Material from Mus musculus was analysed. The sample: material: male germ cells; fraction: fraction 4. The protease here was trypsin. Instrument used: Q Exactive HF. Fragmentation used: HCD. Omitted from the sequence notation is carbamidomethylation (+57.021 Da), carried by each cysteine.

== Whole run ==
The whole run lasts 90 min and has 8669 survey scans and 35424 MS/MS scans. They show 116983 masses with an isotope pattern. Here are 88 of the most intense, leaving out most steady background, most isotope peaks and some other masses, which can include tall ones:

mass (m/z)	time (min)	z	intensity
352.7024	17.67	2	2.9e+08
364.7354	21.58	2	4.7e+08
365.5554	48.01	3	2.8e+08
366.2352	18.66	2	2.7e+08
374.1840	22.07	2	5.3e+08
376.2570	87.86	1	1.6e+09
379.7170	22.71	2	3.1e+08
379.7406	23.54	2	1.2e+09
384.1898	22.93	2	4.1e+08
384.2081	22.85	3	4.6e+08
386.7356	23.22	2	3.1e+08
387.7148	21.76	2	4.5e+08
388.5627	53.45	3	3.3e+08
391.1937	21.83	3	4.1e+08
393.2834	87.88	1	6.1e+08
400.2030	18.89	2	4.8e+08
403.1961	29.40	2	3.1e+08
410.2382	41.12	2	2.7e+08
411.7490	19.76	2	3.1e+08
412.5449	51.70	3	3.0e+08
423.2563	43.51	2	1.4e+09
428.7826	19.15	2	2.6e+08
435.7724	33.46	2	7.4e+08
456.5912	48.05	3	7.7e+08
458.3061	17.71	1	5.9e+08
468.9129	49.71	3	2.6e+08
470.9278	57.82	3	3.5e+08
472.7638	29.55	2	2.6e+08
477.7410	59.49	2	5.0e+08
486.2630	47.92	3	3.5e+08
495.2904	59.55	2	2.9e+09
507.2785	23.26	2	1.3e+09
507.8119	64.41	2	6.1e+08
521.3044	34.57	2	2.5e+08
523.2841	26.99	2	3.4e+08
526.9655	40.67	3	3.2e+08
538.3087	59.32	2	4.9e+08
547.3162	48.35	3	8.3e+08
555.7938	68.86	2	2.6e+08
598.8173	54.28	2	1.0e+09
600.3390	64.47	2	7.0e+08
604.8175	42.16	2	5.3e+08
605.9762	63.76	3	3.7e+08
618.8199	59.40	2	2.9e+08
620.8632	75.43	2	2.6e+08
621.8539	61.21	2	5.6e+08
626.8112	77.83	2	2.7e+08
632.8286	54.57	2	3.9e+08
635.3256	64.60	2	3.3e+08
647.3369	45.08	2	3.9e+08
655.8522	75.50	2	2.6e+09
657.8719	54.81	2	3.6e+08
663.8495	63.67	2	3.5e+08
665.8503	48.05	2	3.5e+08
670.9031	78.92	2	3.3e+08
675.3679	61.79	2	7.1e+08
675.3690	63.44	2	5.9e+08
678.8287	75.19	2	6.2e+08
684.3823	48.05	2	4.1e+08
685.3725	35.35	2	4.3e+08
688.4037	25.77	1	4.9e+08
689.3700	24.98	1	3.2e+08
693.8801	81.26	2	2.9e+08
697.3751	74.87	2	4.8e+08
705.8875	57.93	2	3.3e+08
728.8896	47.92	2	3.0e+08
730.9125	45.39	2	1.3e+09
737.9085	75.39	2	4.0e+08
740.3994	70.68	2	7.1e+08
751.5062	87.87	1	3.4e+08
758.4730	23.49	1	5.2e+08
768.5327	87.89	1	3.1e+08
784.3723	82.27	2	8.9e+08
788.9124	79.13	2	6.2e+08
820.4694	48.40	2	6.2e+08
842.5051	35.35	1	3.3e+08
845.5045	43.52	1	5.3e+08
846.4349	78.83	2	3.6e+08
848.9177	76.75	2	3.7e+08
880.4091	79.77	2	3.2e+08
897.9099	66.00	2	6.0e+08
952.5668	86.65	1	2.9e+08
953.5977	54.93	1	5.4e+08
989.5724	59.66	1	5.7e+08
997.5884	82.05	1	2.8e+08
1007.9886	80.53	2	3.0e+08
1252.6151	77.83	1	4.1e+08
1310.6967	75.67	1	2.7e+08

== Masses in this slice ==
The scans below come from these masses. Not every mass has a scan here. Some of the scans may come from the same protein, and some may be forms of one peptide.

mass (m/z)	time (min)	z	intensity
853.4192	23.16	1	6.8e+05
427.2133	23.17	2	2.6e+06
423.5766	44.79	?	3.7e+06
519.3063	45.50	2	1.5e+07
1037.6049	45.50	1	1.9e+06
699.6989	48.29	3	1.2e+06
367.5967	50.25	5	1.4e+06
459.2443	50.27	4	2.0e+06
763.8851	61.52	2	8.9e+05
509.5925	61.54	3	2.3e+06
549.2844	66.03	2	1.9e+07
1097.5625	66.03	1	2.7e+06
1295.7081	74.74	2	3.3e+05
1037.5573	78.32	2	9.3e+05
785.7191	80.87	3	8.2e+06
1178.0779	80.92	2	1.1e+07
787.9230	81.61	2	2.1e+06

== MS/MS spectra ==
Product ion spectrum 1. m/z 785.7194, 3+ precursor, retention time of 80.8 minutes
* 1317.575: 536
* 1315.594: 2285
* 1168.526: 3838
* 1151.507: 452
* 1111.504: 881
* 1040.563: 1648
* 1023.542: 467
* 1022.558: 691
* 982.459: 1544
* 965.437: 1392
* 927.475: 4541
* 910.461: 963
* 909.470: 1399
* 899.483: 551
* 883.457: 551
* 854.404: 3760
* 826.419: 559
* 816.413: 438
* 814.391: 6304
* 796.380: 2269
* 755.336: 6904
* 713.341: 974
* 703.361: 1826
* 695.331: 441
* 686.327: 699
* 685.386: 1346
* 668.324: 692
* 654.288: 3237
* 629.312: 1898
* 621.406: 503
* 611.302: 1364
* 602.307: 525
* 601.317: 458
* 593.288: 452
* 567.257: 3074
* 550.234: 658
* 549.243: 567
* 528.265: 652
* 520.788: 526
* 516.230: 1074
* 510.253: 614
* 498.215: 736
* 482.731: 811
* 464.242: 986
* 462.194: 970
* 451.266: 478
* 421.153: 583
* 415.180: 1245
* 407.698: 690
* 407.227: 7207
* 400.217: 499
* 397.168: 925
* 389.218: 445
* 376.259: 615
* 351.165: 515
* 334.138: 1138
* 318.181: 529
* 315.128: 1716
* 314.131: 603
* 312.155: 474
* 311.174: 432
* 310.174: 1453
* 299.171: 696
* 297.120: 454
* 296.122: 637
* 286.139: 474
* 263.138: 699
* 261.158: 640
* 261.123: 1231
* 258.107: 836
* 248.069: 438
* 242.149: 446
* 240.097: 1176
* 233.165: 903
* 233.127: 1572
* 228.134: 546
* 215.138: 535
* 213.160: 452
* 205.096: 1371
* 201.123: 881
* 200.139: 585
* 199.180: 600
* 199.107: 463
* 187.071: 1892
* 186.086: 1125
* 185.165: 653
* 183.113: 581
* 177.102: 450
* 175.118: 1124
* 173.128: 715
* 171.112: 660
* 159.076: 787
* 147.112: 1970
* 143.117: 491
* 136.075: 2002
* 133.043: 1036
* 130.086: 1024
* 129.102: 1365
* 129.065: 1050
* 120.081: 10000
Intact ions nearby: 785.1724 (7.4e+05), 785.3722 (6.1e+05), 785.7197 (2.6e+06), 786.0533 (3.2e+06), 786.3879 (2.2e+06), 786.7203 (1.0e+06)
Top hit: TPSETLGQILFGEQVTSCPYK
Confidence: 0.99
Source protein: Transmembrane 9 superfamily member (Tm9sf5, A2AFI6)
Labelled peaks: 120.081 [Imm-F], 129.102 [y1-H2O], 130.086 [y1-NH3], 133.043 [Imm-C(cam)], 136.075 [Imm-Y], 147.112 [y1], 159.076 [int GE-CO], 171.112 [a2], 173.128 [int VT-CO], 177.102 [int FG-CO], 183.113 [int VT-H2O], 186.086 [int GQ], 187.071 [int GE], 199.107 [b2], 200.139 [int QV-CO], 201.123 [int VT], 205.096 [int FG], 215.138 [int TL], 228.134 [int QV], 233.127 [int PY-CO], 233.165 [int LF-CO], 240.097 [int EQ-H2O], 242.149 [int QI], 248.069 [int SC], 258.107 [int EQ], 261.123 [int PY], 261.158 [int LF], 286.139 [b3], 296.122 [int PSE-H2O], 297.120 [int GEQ-H2O], 299.171 [int LGQ], 310.174 [y2], 314.131 [int PSE], 315.128 [int GEQ], 318.181 [int LFG], 334.138 [int FGE], 389.218 [y3-H2O], 397.168 [b4-H2O], 400.217 [int TLGQ], 407.227 [y3], 415.180 [b4], 421.153 [int CPY], 462.194 [int FGEQ], 482.731 [y8-H2O++], 498.215 [b5-H2O], 516.230 [b5], 528.265 [int PSETL], 549.243 [y4-H2O], 550.234 [y4-NH3], 567.257 [y4], 601.317 [a6], 611.302 [b6-H2O], 629.312 [b6], 654.288 [y5], 668.324 [b7-H2O], 686.327 [b7], 755.336 [y6], 796.380 [b8-H2O], 814.391 [b8], 854.404 [y7], 899.483 [a9], 909.470 [b9-H2O], 927.475 [b9], 965.437 [y8-NH3], 982.459 [y8], 1040.563 [b10], 1111.504 [y9], 1151.507 [y10-NH3], 1168.526 [y10], 1315.594 [y11]

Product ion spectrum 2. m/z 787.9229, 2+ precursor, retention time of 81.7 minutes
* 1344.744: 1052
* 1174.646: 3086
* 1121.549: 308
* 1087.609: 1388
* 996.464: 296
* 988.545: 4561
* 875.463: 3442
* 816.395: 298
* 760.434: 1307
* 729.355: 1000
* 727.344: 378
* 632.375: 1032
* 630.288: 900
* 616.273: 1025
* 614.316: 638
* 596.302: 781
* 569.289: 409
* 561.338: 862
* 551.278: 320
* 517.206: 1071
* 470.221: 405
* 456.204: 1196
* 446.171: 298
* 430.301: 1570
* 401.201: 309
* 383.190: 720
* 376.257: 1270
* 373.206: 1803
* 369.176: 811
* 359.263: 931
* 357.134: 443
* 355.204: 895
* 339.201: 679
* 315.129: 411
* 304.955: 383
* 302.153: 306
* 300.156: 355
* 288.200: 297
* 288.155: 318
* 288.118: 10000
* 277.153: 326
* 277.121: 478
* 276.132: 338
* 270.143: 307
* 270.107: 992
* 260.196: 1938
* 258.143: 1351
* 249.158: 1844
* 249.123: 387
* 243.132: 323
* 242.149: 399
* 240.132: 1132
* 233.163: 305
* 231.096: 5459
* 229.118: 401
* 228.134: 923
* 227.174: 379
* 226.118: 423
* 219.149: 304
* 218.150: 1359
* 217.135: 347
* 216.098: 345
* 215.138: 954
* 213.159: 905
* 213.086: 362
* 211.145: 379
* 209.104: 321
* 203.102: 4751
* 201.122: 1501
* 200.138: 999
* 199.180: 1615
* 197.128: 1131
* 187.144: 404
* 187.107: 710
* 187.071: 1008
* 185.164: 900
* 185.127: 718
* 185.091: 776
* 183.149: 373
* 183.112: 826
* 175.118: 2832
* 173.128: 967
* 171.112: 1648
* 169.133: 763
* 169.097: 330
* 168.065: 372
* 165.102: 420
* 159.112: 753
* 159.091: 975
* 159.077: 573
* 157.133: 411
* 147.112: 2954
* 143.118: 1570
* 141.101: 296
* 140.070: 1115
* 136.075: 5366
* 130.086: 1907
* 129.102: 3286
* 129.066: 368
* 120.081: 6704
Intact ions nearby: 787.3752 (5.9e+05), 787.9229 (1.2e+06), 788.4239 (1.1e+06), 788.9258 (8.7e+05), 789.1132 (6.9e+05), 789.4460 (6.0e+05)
Top hit: TEGLSVLN[+0.9840]QAMAVIK
Confidence: 0.99
Source protein: Eukaryotic translation initiation factor 2 subunit 1 (Eif2s1, Q6ZWX6)
Labelled peaks: 129.102 [y1-H2O], 130.086 [y1-NH3], 143.118 [int GL-CO], 147.112 [y1], 159.077 [int EG-CO], 159.112 [int SV-CO], 169.097 [int SV-H2O], 171.112 [int GL], 173.128 [int LS-CO], 183.112 [int LS-H2O], 185.164 [int VL-CO], 187.071 [int EG], 187.107 [int SV], 201.122 [int LS], 203.102 [a2], 213.086 [b2-H2O], 213.159 [int VL], 229.118 [int LN[+0.9840]], 231.096 [b2], 240.132 [int GLS-H2O], 258.143 [int GLS], 260.196 [y2], 270.107 [b3-H2O], 288.118 [b3], 300.156 [int EGL], 302.153 [int MAV], 315.129 [int N[+0.9840]QA], 359.263 [y3], 373.206 [a4], 383.190 [b4-H2O], 401.201 [b4], 430.301 [y4], 446.171 [int N[+0.9840]QAM], 470.221 [b5-H2O], 561.338 [y5], 569.289 [b6-H2O], 632.375 [y6], 760.434 [y7], 875.463 [y8], 988.545 [y9], 1087.609 [y10], 1174.646 [y11], 1344.744 [y13]

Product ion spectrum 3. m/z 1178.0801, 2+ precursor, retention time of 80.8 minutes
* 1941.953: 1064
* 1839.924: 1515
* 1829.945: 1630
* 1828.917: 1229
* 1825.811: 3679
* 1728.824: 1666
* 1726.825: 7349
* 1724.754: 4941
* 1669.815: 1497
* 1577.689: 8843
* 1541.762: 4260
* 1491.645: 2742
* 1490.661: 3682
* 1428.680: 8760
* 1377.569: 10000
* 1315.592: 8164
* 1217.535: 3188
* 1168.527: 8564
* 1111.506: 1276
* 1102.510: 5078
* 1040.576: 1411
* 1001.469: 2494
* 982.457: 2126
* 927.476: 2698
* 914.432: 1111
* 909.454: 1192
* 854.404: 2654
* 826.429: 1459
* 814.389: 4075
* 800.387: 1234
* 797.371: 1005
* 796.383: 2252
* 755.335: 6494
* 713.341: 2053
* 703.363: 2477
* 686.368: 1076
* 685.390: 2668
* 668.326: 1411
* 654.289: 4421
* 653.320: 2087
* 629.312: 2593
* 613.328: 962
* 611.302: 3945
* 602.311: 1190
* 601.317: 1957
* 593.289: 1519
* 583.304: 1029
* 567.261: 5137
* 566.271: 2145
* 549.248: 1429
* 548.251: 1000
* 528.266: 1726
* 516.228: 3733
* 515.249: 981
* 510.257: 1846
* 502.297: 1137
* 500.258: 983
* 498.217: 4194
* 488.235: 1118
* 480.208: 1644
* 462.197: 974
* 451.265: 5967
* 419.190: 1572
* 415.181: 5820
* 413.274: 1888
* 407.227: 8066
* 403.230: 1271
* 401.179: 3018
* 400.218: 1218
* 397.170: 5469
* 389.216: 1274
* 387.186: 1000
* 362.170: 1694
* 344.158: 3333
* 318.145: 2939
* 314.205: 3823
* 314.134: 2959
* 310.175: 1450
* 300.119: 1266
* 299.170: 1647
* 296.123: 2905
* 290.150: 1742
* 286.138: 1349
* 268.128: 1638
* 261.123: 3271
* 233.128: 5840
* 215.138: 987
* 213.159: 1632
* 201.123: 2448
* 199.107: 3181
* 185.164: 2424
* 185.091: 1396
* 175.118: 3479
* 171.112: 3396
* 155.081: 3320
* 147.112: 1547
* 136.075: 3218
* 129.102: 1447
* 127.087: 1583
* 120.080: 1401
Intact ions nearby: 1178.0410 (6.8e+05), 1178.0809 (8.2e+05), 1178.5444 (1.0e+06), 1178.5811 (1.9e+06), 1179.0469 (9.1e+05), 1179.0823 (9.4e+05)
Same neutral mass as scan 1, in a different charge state and at about the same time. Recurring here: that scan's y4, y5, y6, y7, y8, y9, y10 and y11.
Top hit: TPSETLGQILFGEQVTSCPYK
Confidence: 0.99
Source protein: Transmembrane 9 superfamily member (Tm9sf5, A2AFI6)
Labelled peaks: 120.080 [Imm-F], 129.102 [y1-H2O], 136.075 [Imm-Y], 147.112 [y1], 171.112 [a2], 185.091 [int PS], 199.107 [b2], 201.123 [int VT], 215.138 [int TL], 233.128 [int PY-CO], 261.123 [int PY], 268.128 [b3-H2O], 286.138 [b3], 296.123 [int PSE-H2O], 299.170 [int LGQ], 310.175 [y2], 314.134 [int PSE], 387.186 [a4], 389.216 [y3-H2O], 397.170 [b4-H2O], 400.218 [int TLGQ], 407.227 [y3], 415.181 [b4], 462.197 [int FGEQ], 488.235 [a5], 498.217 [b5-H2O], 502.297 [int QILF], 516.228 [b5], 528.266 [int PSETL], 549.248 [y4-H2O], 567.261 [y4], 601.317 [a6], 611.302 [b6-H2O], 629.312 [b6], 654.289 [y5], 668.326 [b7-H2O], 755.335 [y6], 796.383 [b8-H2O], 797.371 [b8-NH3], 814.389 [b8], 854.404 [y7], 927.476 [b9], 982.457 [y8], 1111.506 [y9], 1168.527 [y10], 1315.592 [y11], 1428.680 [y12], 1541.762 [y13], 1669.815 [y14], 1726.825 [y15], 1839.924 [y16]

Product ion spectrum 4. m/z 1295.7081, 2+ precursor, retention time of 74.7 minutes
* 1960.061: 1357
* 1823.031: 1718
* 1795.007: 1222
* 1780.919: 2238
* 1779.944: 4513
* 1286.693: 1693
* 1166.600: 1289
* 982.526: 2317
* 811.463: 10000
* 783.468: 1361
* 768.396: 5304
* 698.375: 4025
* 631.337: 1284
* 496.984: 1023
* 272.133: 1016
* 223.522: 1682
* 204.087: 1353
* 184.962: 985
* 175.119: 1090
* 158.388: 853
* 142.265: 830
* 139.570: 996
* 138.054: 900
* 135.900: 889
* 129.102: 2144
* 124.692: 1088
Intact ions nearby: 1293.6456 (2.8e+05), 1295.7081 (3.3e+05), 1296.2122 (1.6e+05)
Top hit: RDEALILPINSSLSVTLHQDQLK
Confidence: 0.90
Source protein: Diphosphomevalonate decarboxylase (Mvd, Q99JF5)
Labelled peaks: 129.102 [y1-H2O], 272.133 [b2], 631.337 [y5], 698.375 [b6], 768.396 [y6], 783.468 [a7], 811.463 [b7], 982.526 [y8], 1286.693 [p-H2O++], 1779.944 [y16], 1823.031 [b17], 1960.061 [b18]

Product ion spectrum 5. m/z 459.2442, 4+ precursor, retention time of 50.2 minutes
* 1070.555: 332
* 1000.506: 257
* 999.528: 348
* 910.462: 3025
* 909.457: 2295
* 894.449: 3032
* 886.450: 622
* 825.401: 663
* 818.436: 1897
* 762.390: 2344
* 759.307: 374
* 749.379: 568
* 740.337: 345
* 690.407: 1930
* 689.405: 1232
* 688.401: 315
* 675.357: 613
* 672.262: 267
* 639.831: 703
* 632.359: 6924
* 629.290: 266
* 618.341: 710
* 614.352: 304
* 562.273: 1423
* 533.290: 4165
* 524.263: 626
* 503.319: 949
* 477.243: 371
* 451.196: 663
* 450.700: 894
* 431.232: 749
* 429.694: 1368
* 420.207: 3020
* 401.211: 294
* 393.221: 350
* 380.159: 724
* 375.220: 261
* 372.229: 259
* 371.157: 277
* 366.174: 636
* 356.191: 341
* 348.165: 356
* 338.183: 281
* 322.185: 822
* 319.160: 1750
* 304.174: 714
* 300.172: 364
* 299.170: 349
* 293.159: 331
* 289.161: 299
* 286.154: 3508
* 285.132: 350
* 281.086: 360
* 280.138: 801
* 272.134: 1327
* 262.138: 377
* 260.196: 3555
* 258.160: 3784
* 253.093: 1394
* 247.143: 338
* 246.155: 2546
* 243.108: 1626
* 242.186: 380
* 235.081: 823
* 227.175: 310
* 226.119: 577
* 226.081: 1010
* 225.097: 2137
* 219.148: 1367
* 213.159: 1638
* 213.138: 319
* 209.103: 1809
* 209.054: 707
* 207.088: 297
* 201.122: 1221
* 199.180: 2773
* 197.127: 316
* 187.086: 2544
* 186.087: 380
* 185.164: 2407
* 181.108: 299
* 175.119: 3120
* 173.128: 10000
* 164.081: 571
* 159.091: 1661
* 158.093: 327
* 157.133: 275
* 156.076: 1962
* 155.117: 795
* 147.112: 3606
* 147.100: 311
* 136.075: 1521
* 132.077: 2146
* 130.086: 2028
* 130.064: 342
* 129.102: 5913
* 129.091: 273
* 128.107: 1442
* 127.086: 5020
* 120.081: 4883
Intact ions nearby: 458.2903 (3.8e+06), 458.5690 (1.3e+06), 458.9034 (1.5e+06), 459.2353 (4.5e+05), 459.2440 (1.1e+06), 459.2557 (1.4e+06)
Top hit: TVNQLAHALHMDKDLK
Confidence: 0.99
Source protein: Mitofusin-1 (Mfn1, Q811U4)
Labelled peaks: 129.102 [y1-H2O], 130.086 [y1-NH3], 147.112 [y1], 173.128 [a2], 201.122 [b2], 242.186 [y2-H2O], 260.196 [y2], 375.220 [y3], 503.319 [y4], 618.341 [y5], 639.831 [y11++], 749.379 [y6], 886.450 [y7], 999.528 [y8], 1070.555 [y9]

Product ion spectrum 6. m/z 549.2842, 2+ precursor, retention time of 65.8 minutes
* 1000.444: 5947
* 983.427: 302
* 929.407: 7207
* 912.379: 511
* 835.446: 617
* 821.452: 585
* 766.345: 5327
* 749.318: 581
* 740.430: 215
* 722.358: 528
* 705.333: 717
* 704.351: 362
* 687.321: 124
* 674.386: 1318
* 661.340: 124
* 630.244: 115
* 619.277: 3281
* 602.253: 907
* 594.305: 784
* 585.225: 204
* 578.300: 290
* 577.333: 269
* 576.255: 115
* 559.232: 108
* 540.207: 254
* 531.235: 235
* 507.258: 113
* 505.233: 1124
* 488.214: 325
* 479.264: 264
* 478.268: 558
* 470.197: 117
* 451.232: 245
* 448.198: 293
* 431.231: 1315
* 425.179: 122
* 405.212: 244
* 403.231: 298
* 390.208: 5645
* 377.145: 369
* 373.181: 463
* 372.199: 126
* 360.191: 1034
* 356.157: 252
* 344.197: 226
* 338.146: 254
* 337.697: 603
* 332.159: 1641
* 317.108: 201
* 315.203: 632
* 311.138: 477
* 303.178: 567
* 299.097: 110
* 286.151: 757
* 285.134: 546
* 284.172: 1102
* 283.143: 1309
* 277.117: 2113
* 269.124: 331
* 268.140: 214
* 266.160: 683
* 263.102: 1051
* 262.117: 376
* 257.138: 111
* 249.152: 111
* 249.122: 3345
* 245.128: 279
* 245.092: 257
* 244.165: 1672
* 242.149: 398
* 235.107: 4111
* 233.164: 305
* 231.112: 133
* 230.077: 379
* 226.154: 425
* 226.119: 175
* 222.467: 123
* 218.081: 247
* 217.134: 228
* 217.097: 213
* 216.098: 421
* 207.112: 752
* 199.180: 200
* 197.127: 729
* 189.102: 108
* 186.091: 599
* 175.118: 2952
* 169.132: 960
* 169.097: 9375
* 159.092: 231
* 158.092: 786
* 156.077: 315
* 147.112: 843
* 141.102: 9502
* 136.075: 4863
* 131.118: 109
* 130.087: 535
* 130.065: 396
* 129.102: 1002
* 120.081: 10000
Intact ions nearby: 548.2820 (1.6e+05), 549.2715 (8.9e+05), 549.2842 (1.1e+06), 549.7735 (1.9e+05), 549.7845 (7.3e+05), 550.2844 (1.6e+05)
Top hit: FEFPVYAPK
Confidence: 0.99
Source protein: Transmembrane 9 superfamily member (Tm9sf5, A2AFI6)
Labelled peaks: 120.081 [Imm-F], 129.102 [y1-H2O], 130.087 [y1-NH3], 136.075 [Imm-Y], 147.112 [y1], 226.154 [y2-H2O], 244.165 [y2], 249.122 [a2], 277.117 [b2], 315.203 [y3], 332.159 [int YAP], 337.697 [y6++], 344.197 [int FPV], 360.191 [int PVY], 431.231 [int PVYA], 478.268 [y4], 507.258 [int FPVY], 577.333 [y5], 674.386 [y6], 821.452 [y7]

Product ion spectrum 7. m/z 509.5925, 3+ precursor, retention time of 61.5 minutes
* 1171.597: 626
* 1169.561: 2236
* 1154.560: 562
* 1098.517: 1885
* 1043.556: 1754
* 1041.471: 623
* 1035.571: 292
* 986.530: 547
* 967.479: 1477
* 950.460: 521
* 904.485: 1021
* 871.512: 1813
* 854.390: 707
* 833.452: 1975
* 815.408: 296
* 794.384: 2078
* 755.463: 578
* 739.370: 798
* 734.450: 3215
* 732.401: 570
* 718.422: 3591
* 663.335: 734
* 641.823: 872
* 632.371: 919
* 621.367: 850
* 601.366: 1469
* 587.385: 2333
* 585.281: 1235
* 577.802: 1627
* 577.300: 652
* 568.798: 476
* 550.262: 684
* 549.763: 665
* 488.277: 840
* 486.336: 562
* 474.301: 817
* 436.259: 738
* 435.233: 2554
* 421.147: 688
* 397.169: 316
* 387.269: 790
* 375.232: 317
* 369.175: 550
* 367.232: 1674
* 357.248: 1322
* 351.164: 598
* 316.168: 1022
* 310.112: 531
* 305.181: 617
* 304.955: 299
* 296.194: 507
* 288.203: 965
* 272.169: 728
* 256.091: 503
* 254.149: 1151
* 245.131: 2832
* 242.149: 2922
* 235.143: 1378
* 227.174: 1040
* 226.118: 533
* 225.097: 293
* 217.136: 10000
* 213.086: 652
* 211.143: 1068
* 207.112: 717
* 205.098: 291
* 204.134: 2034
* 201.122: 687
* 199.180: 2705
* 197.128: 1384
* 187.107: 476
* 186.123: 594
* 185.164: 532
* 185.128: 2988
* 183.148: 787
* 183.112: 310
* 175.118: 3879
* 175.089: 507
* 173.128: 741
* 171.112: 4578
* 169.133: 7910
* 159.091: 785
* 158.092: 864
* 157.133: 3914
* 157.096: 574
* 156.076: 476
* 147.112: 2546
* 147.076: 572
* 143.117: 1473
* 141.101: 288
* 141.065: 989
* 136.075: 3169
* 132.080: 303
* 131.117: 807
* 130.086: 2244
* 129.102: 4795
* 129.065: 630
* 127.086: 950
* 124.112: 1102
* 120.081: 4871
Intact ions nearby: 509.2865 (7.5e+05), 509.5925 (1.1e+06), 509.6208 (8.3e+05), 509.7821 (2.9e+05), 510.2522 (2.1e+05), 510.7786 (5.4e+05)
Top hit: IMIAMLDRDYTGK
Confidence: 0.99
Source protein: Grancalcin (Gca, Q8VC88)
Labelled peaks: 129.102 [y1-H2O], 130.086 [y1-NH3], 136.075 [Imm-Y], 147.112 [y1], 186.123 [y2-H2O], 187.107 [y2-NH3], 204.134 [y2], 217.136 [a2], 245.131 [b2], 305.181 [y3], 316.168 [int MIA], 549.763 [y9++], 550.262 [y9++ 13C], 585.281 [y10++], 641.823 [y11++], 739.370 [y6], 854.390 [y7], 950.460 [y8-NH3], 967.479 [y8], 1098.517 [y9], 1169.561 [y10]

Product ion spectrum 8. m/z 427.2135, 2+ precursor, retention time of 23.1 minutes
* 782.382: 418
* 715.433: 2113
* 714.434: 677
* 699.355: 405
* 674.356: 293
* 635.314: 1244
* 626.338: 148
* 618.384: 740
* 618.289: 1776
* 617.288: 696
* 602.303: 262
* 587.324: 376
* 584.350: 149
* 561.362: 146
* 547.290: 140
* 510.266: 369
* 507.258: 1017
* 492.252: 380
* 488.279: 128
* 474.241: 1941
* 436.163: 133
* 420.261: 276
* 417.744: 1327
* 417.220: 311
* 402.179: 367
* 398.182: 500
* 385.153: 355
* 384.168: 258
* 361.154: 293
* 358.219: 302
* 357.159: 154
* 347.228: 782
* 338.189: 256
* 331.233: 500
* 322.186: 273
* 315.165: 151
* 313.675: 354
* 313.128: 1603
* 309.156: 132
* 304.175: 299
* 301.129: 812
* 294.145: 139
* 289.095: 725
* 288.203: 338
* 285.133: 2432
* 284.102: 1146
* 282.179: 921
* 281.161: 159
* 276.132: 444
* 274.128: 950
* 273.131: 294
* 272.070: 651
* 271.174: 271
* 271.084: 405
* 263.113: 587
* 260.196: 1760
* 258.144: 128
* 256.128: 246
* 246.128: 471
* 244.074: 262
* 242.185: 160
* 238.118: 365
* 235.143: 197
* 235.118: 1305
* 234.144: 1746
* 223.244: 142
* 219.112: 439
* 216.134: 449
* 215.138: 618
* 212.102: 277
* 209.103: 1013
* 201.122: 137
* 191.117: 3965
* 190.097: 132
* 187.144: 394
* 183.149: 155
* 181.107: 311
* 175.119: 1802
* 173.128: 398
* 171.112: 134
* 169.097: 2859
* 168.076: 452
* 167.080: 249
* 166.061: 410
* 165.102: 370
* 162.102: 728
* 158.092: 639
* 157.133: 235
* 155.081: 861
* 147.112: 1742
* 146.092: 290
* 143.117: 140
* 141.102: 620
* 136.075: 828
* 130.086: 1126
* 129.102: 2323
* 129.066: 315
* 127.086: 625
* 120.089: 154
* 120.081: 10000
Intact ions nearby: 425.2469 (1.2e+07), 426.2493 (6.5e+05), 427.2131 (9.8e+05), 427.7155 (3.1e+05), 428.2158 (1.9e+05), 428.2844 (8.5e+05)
Top hit: AFQCLSK
Confidence: 0.99
Source protein: Tetratricopeptide repeat protein 27 (Ttc27, Q8CD92)
Labelled peaks: 120.081 [Imm-F], 129.102 [y1-H2O], 130.086 [y1-NH3], 147.112 [y1], 191.117 [a2], 216.134 [y2-H2O], 219.112 [b2], 234.144 [y2], 309.156 [y5-H2O++], 347.228 [y3], 361.154 [int CLS], 402.179 [int QCL], 436.163 [int FQC], 507.258 [y4], 618.289 [y5-NH3], 635.314 [y5], 782.382 [y6]
Likely interfering peptide: HALTSPSLGGQGR, charge 3, m/z 427.56; its peaks: 175.119 [y1], 209.103 [b2], 322.186 [b3], 417.220 [y4], 474.241 [y5], 510.266 [b5], 587.324 [y6], 674.356 [y7]

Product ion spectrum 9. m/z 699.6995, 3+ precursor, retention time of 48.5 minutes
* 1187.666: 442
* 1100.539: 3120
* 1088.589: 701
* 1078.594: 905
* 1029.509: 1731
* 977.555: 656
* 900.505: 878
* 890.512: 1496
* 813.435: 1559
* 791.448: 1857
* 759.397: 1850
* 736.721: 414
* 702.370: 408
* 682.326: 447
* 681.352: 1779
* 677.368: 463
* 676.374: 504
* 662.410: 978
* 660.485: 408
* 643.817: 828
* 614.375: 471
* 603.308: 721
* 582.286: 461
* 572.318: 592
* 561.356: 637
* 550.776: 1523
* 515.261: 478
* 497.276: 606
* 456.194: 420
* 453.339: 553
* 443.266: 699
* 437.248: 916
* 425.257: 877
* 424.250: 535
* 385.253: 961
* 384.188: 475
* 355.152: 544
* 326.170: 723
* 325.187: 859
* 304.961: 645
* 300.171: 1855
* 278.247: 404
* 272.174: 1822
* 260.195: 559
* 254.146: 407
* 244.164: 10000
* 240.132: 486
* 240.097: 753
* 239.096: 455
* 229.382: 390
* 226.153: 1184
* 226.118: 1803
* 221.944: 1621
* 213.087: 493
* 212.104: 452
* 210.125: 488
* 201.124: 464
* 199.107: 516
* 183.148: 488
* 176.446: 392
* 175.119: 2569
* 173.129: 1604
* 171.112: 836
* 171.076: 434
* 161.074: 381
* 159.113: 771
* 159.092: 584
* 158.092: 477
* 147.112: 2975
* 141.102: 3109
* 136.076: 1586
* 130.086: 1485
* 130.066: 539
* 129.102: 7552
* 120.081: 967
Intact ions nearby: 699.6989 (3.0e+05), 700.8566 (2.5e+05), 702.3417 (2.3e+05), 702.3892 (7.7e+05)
Top hit: KQTGSTVGMQTSVETSTLLK selected as M+1
Confidence: 0.99
Source protein: Diphosphomevalonate decarboxylase (Mvd, Q99JF5)
Labelled peaks: 120.081 [b2-H2O++], 129.102 [y1-H2O], 130.086 [y1-NH3], 147.112 [y1], 240.132 [b2-NH3], 260.195 [y2], 272.174 [y5-H2O++], 437.248 [y8-NH3++], 561.356 [y5], 603.308 [b6], 662.410 [y6], 702.370 [b7], 759.397 [b8], 791.448 [y7], 890.512 [y8], 977.555 [y9], 1078.594 [y10]

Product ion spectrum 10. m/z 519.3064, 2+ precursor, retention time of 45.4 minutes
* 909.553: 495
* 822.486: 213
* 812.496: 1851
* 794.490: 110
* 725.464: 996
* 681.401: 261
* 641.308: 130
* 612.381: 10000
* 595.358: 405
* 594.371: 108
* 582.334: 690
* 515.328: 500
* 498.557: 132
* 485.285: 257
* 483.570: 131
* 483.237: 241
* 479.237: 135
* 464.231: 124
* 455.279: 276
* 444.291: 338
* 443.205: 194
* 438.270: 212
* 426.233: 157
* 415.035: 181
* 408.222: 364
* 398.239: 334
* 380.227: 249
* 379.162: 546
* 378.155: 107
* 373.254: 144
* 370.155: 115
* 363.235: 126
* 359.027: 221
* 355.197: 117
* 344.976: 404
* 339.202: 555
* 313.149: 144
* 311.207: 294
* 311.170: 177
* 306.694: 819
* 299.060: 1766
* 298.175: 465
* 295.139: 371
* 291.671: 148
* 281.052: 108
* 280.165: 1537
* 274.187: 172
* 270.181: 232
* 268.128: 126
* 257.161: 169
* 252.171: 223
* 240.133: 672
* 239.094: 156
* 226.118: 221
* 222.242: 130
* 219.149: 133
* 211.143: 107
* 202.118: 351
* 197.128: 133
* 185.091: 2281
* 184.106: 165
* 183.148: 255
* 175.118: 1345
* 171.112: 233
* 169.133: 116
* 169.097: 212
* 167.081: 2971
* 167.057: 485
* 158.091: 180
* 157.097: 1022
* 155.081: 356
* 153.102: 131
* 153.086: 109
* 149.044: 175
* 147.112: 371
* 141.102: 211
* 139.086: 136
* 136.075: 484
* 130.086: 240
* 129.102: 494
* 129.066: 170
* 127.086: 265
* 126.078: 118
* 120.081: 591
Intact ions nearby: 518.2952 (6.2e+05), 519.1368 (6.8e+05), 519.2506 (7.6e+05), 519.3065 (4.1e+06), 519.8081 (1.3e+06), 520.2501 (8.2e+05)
Top hit: GAPSLPAAVVR
Confidence: 0.99
Source protein: Ras-associating and dilute domain-containing protein (Radil, Q69Z89)
Labelled peaks: 129.066 [b2], 141.102 [int AP-CO], 157.097 [int PS-CO], 158.091 [y1-NH3], 167.081 [int PS-H2O], 169.097 [int AP], 171.112 [int AV], 175.118 [y1], 183.148 [int LP-CO], 185.091 [int PS], 211.143 [int LP], 226.118 [b3], 240.133 [int PAA], 257.161 [y2-NH3], 270.181 [int AVV], 274.187 [y2], 280.165 [int PSL-H2O], 295.139 [b4-H2O], 298.175 [int PSL], 306.694 [y6++], 313.149 [b4], 339.202 [int PAAV], 363.235 [y7++], 373.254 [y3], 398.239 [y8-NH3++], 408.222 [b5-H2O], 426.233 [b5], 438.270 [int PAAVV], 444.291 [y4], 455.279 [y9++], 515.328 [y5], 595.358 [y6-NH3], 612.381 [y6], 725.464 [y7], 794.490 [y8-H2O], 812.496 [y8], 909.553 [y9]

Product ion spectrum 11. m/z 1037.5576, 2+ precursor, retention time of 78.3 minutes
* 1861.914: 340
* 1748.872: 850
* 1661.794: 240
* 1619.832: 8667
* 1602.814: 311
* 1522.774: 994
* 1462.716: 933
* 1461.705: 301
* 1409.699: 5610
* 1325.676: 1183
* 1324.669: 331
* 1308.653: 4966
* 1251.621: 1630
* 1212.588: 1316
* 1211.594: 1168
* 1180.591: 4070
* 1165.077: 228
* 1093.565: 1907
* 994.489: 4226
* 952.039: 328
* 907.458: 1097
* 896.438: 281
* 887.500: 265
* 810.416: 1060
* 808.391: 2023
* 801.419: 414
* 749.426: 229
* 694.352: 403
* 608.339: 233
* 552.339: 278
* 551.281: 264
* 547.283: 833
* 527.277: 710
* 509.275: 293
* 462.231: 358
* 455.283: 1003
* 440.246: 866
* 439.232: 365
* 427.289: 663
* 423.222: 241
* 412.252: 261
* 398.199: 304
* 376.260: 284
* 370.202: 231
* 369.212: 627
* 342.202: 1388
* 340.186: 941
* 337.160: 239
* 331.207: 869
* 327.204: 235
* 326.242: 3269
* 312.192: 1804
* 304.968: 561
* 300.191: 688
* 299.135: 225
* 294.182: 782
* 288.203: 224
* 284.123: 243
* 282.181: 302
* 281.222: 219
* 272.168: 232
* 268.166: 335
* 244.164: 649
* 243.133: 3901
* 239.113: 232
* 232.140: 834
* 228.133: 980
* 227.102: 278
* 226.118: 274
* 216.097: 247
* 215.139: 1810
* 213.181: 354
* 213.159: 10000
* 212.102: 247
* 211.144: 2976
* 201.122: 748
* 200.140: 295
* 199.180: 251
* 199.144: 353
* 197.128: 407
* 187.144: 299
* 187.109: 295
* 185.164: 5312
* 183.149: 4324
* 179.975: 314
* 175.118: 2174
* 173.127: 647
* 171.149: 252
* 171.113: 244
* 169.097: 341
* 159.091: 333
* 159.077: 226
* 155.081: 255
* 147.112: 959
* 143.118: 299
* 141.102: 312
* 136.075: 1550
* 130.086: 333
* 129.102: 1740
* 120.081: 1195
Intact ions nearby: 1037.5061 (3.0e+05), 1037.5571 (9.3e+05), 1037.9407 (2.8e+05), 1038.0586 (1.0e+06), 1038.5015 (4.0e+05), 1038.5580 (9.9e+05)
Top hit: LVLEPITGASVSVNFSEVGR
Confidence: 0.99
Source protein: Ras-associating and dilute domain-containing protein (Radil, Q69Z89)
Labelled peaks: 120.081 [Imm-F], 159.077 [int TG], 175.118 [y1], 183.149 [int PI-CO], 185.164 [a2], 187.144 [int IT-CO], 197.128 [int IT-H2O], 211.144 [int PI], 213.159 [b2], 215.139 [int IT], 216.097 [int GAS], 227.102 [int EP], 232.140 [y2], 243.133 [int LE], 294.182 [int PIT-H2O], 312.192 [int PIT], 326.242 [b3], 331.207 [y3], 340.186 [int LEP], 342.202 [int VLE], 369.212 [int PITG], 427.289 [a4], 440.246 [int PITGA], 455.283 [b4], 527.277 [int PITGAS], 547.283 [y5], 552.339 [b5], 694.352 [y6], 801.419 [y16-H2O++], 808.391 [y7], 810.416 [y16++], 907.458 [y8], 994.489 [y9], 1093.565 [y10], 1180.591 [y11], 1251.621 [y12], 1308.653 [y13], 1409.699 [y14], 1522.774 [y15], 1602.814 [y16-NH3], 1619.832 [y16], 1748.872 [y17]

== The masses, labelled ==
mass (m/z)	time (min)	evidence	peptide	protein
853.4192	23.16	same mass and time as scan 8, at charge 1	AFQCLSK	Ttc27
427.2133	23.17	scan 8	AFQCLSK	Ttc27
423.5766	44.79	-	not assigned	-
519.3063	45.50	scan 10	GAPSLPAAVVR	Radil
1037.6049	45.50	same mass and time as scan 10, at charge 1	GAPSLPAAVVR	Radil
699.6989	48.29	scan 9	KQTGSTVGMQTSVETSTLLK selected as M+1	Mvd
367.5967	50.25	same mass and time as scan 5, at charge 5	TVNQLAHALHMDKDLK	Mfn1
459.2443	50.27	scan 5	TVNQLAHALHMDKDLK	Mfn1
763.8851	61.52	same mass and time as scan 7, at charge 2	IMIAMLDRDYTGK	Gca
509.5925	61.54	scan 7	IMIAMLDRDYTGK	Gca
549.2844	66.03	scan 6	FEFPVYAPK	Tm9sf5
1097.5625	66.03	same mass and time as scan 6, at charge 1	FEFPVYAPK	Tm9sf5
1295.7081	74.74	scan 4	RDEALILPINSSLSVTLHQDQLK	Mvd
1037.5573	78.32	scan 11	LVLEPITGASVSVNFSEVGR	Radil
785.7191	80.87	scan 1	TPSETLGQILFGEQVTSCPYK	Tm9sf5
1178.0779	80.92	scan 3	TPSETLGQILFGEQVTSCPYK	Tm9sf5
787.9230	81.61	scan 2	TEGLSVLN[+0.9840]QAMAVIK	Eif2s1

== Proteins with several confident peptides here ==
- Scans 1, 3 and 6: 2 peptides of Transmembrane 9 superfamily member (Tm9sf5, A2AFI6). These scans cover residues 99-119 and 506-514 of its 671 residues.
- Scans 4 and 9: 2 peptides of Diphosphomevalonate decarboxylase (Mvd, Q99JF5). These scans cover residues 28-50 and 208-227 of its 401 residues.
- Scans 10 and 11: 2 peptides of Ras-associating and dilute domain-containing protein (Radil, Q69Z89). These scans cover residues 344-363 and 419-429 of its 1099 residues.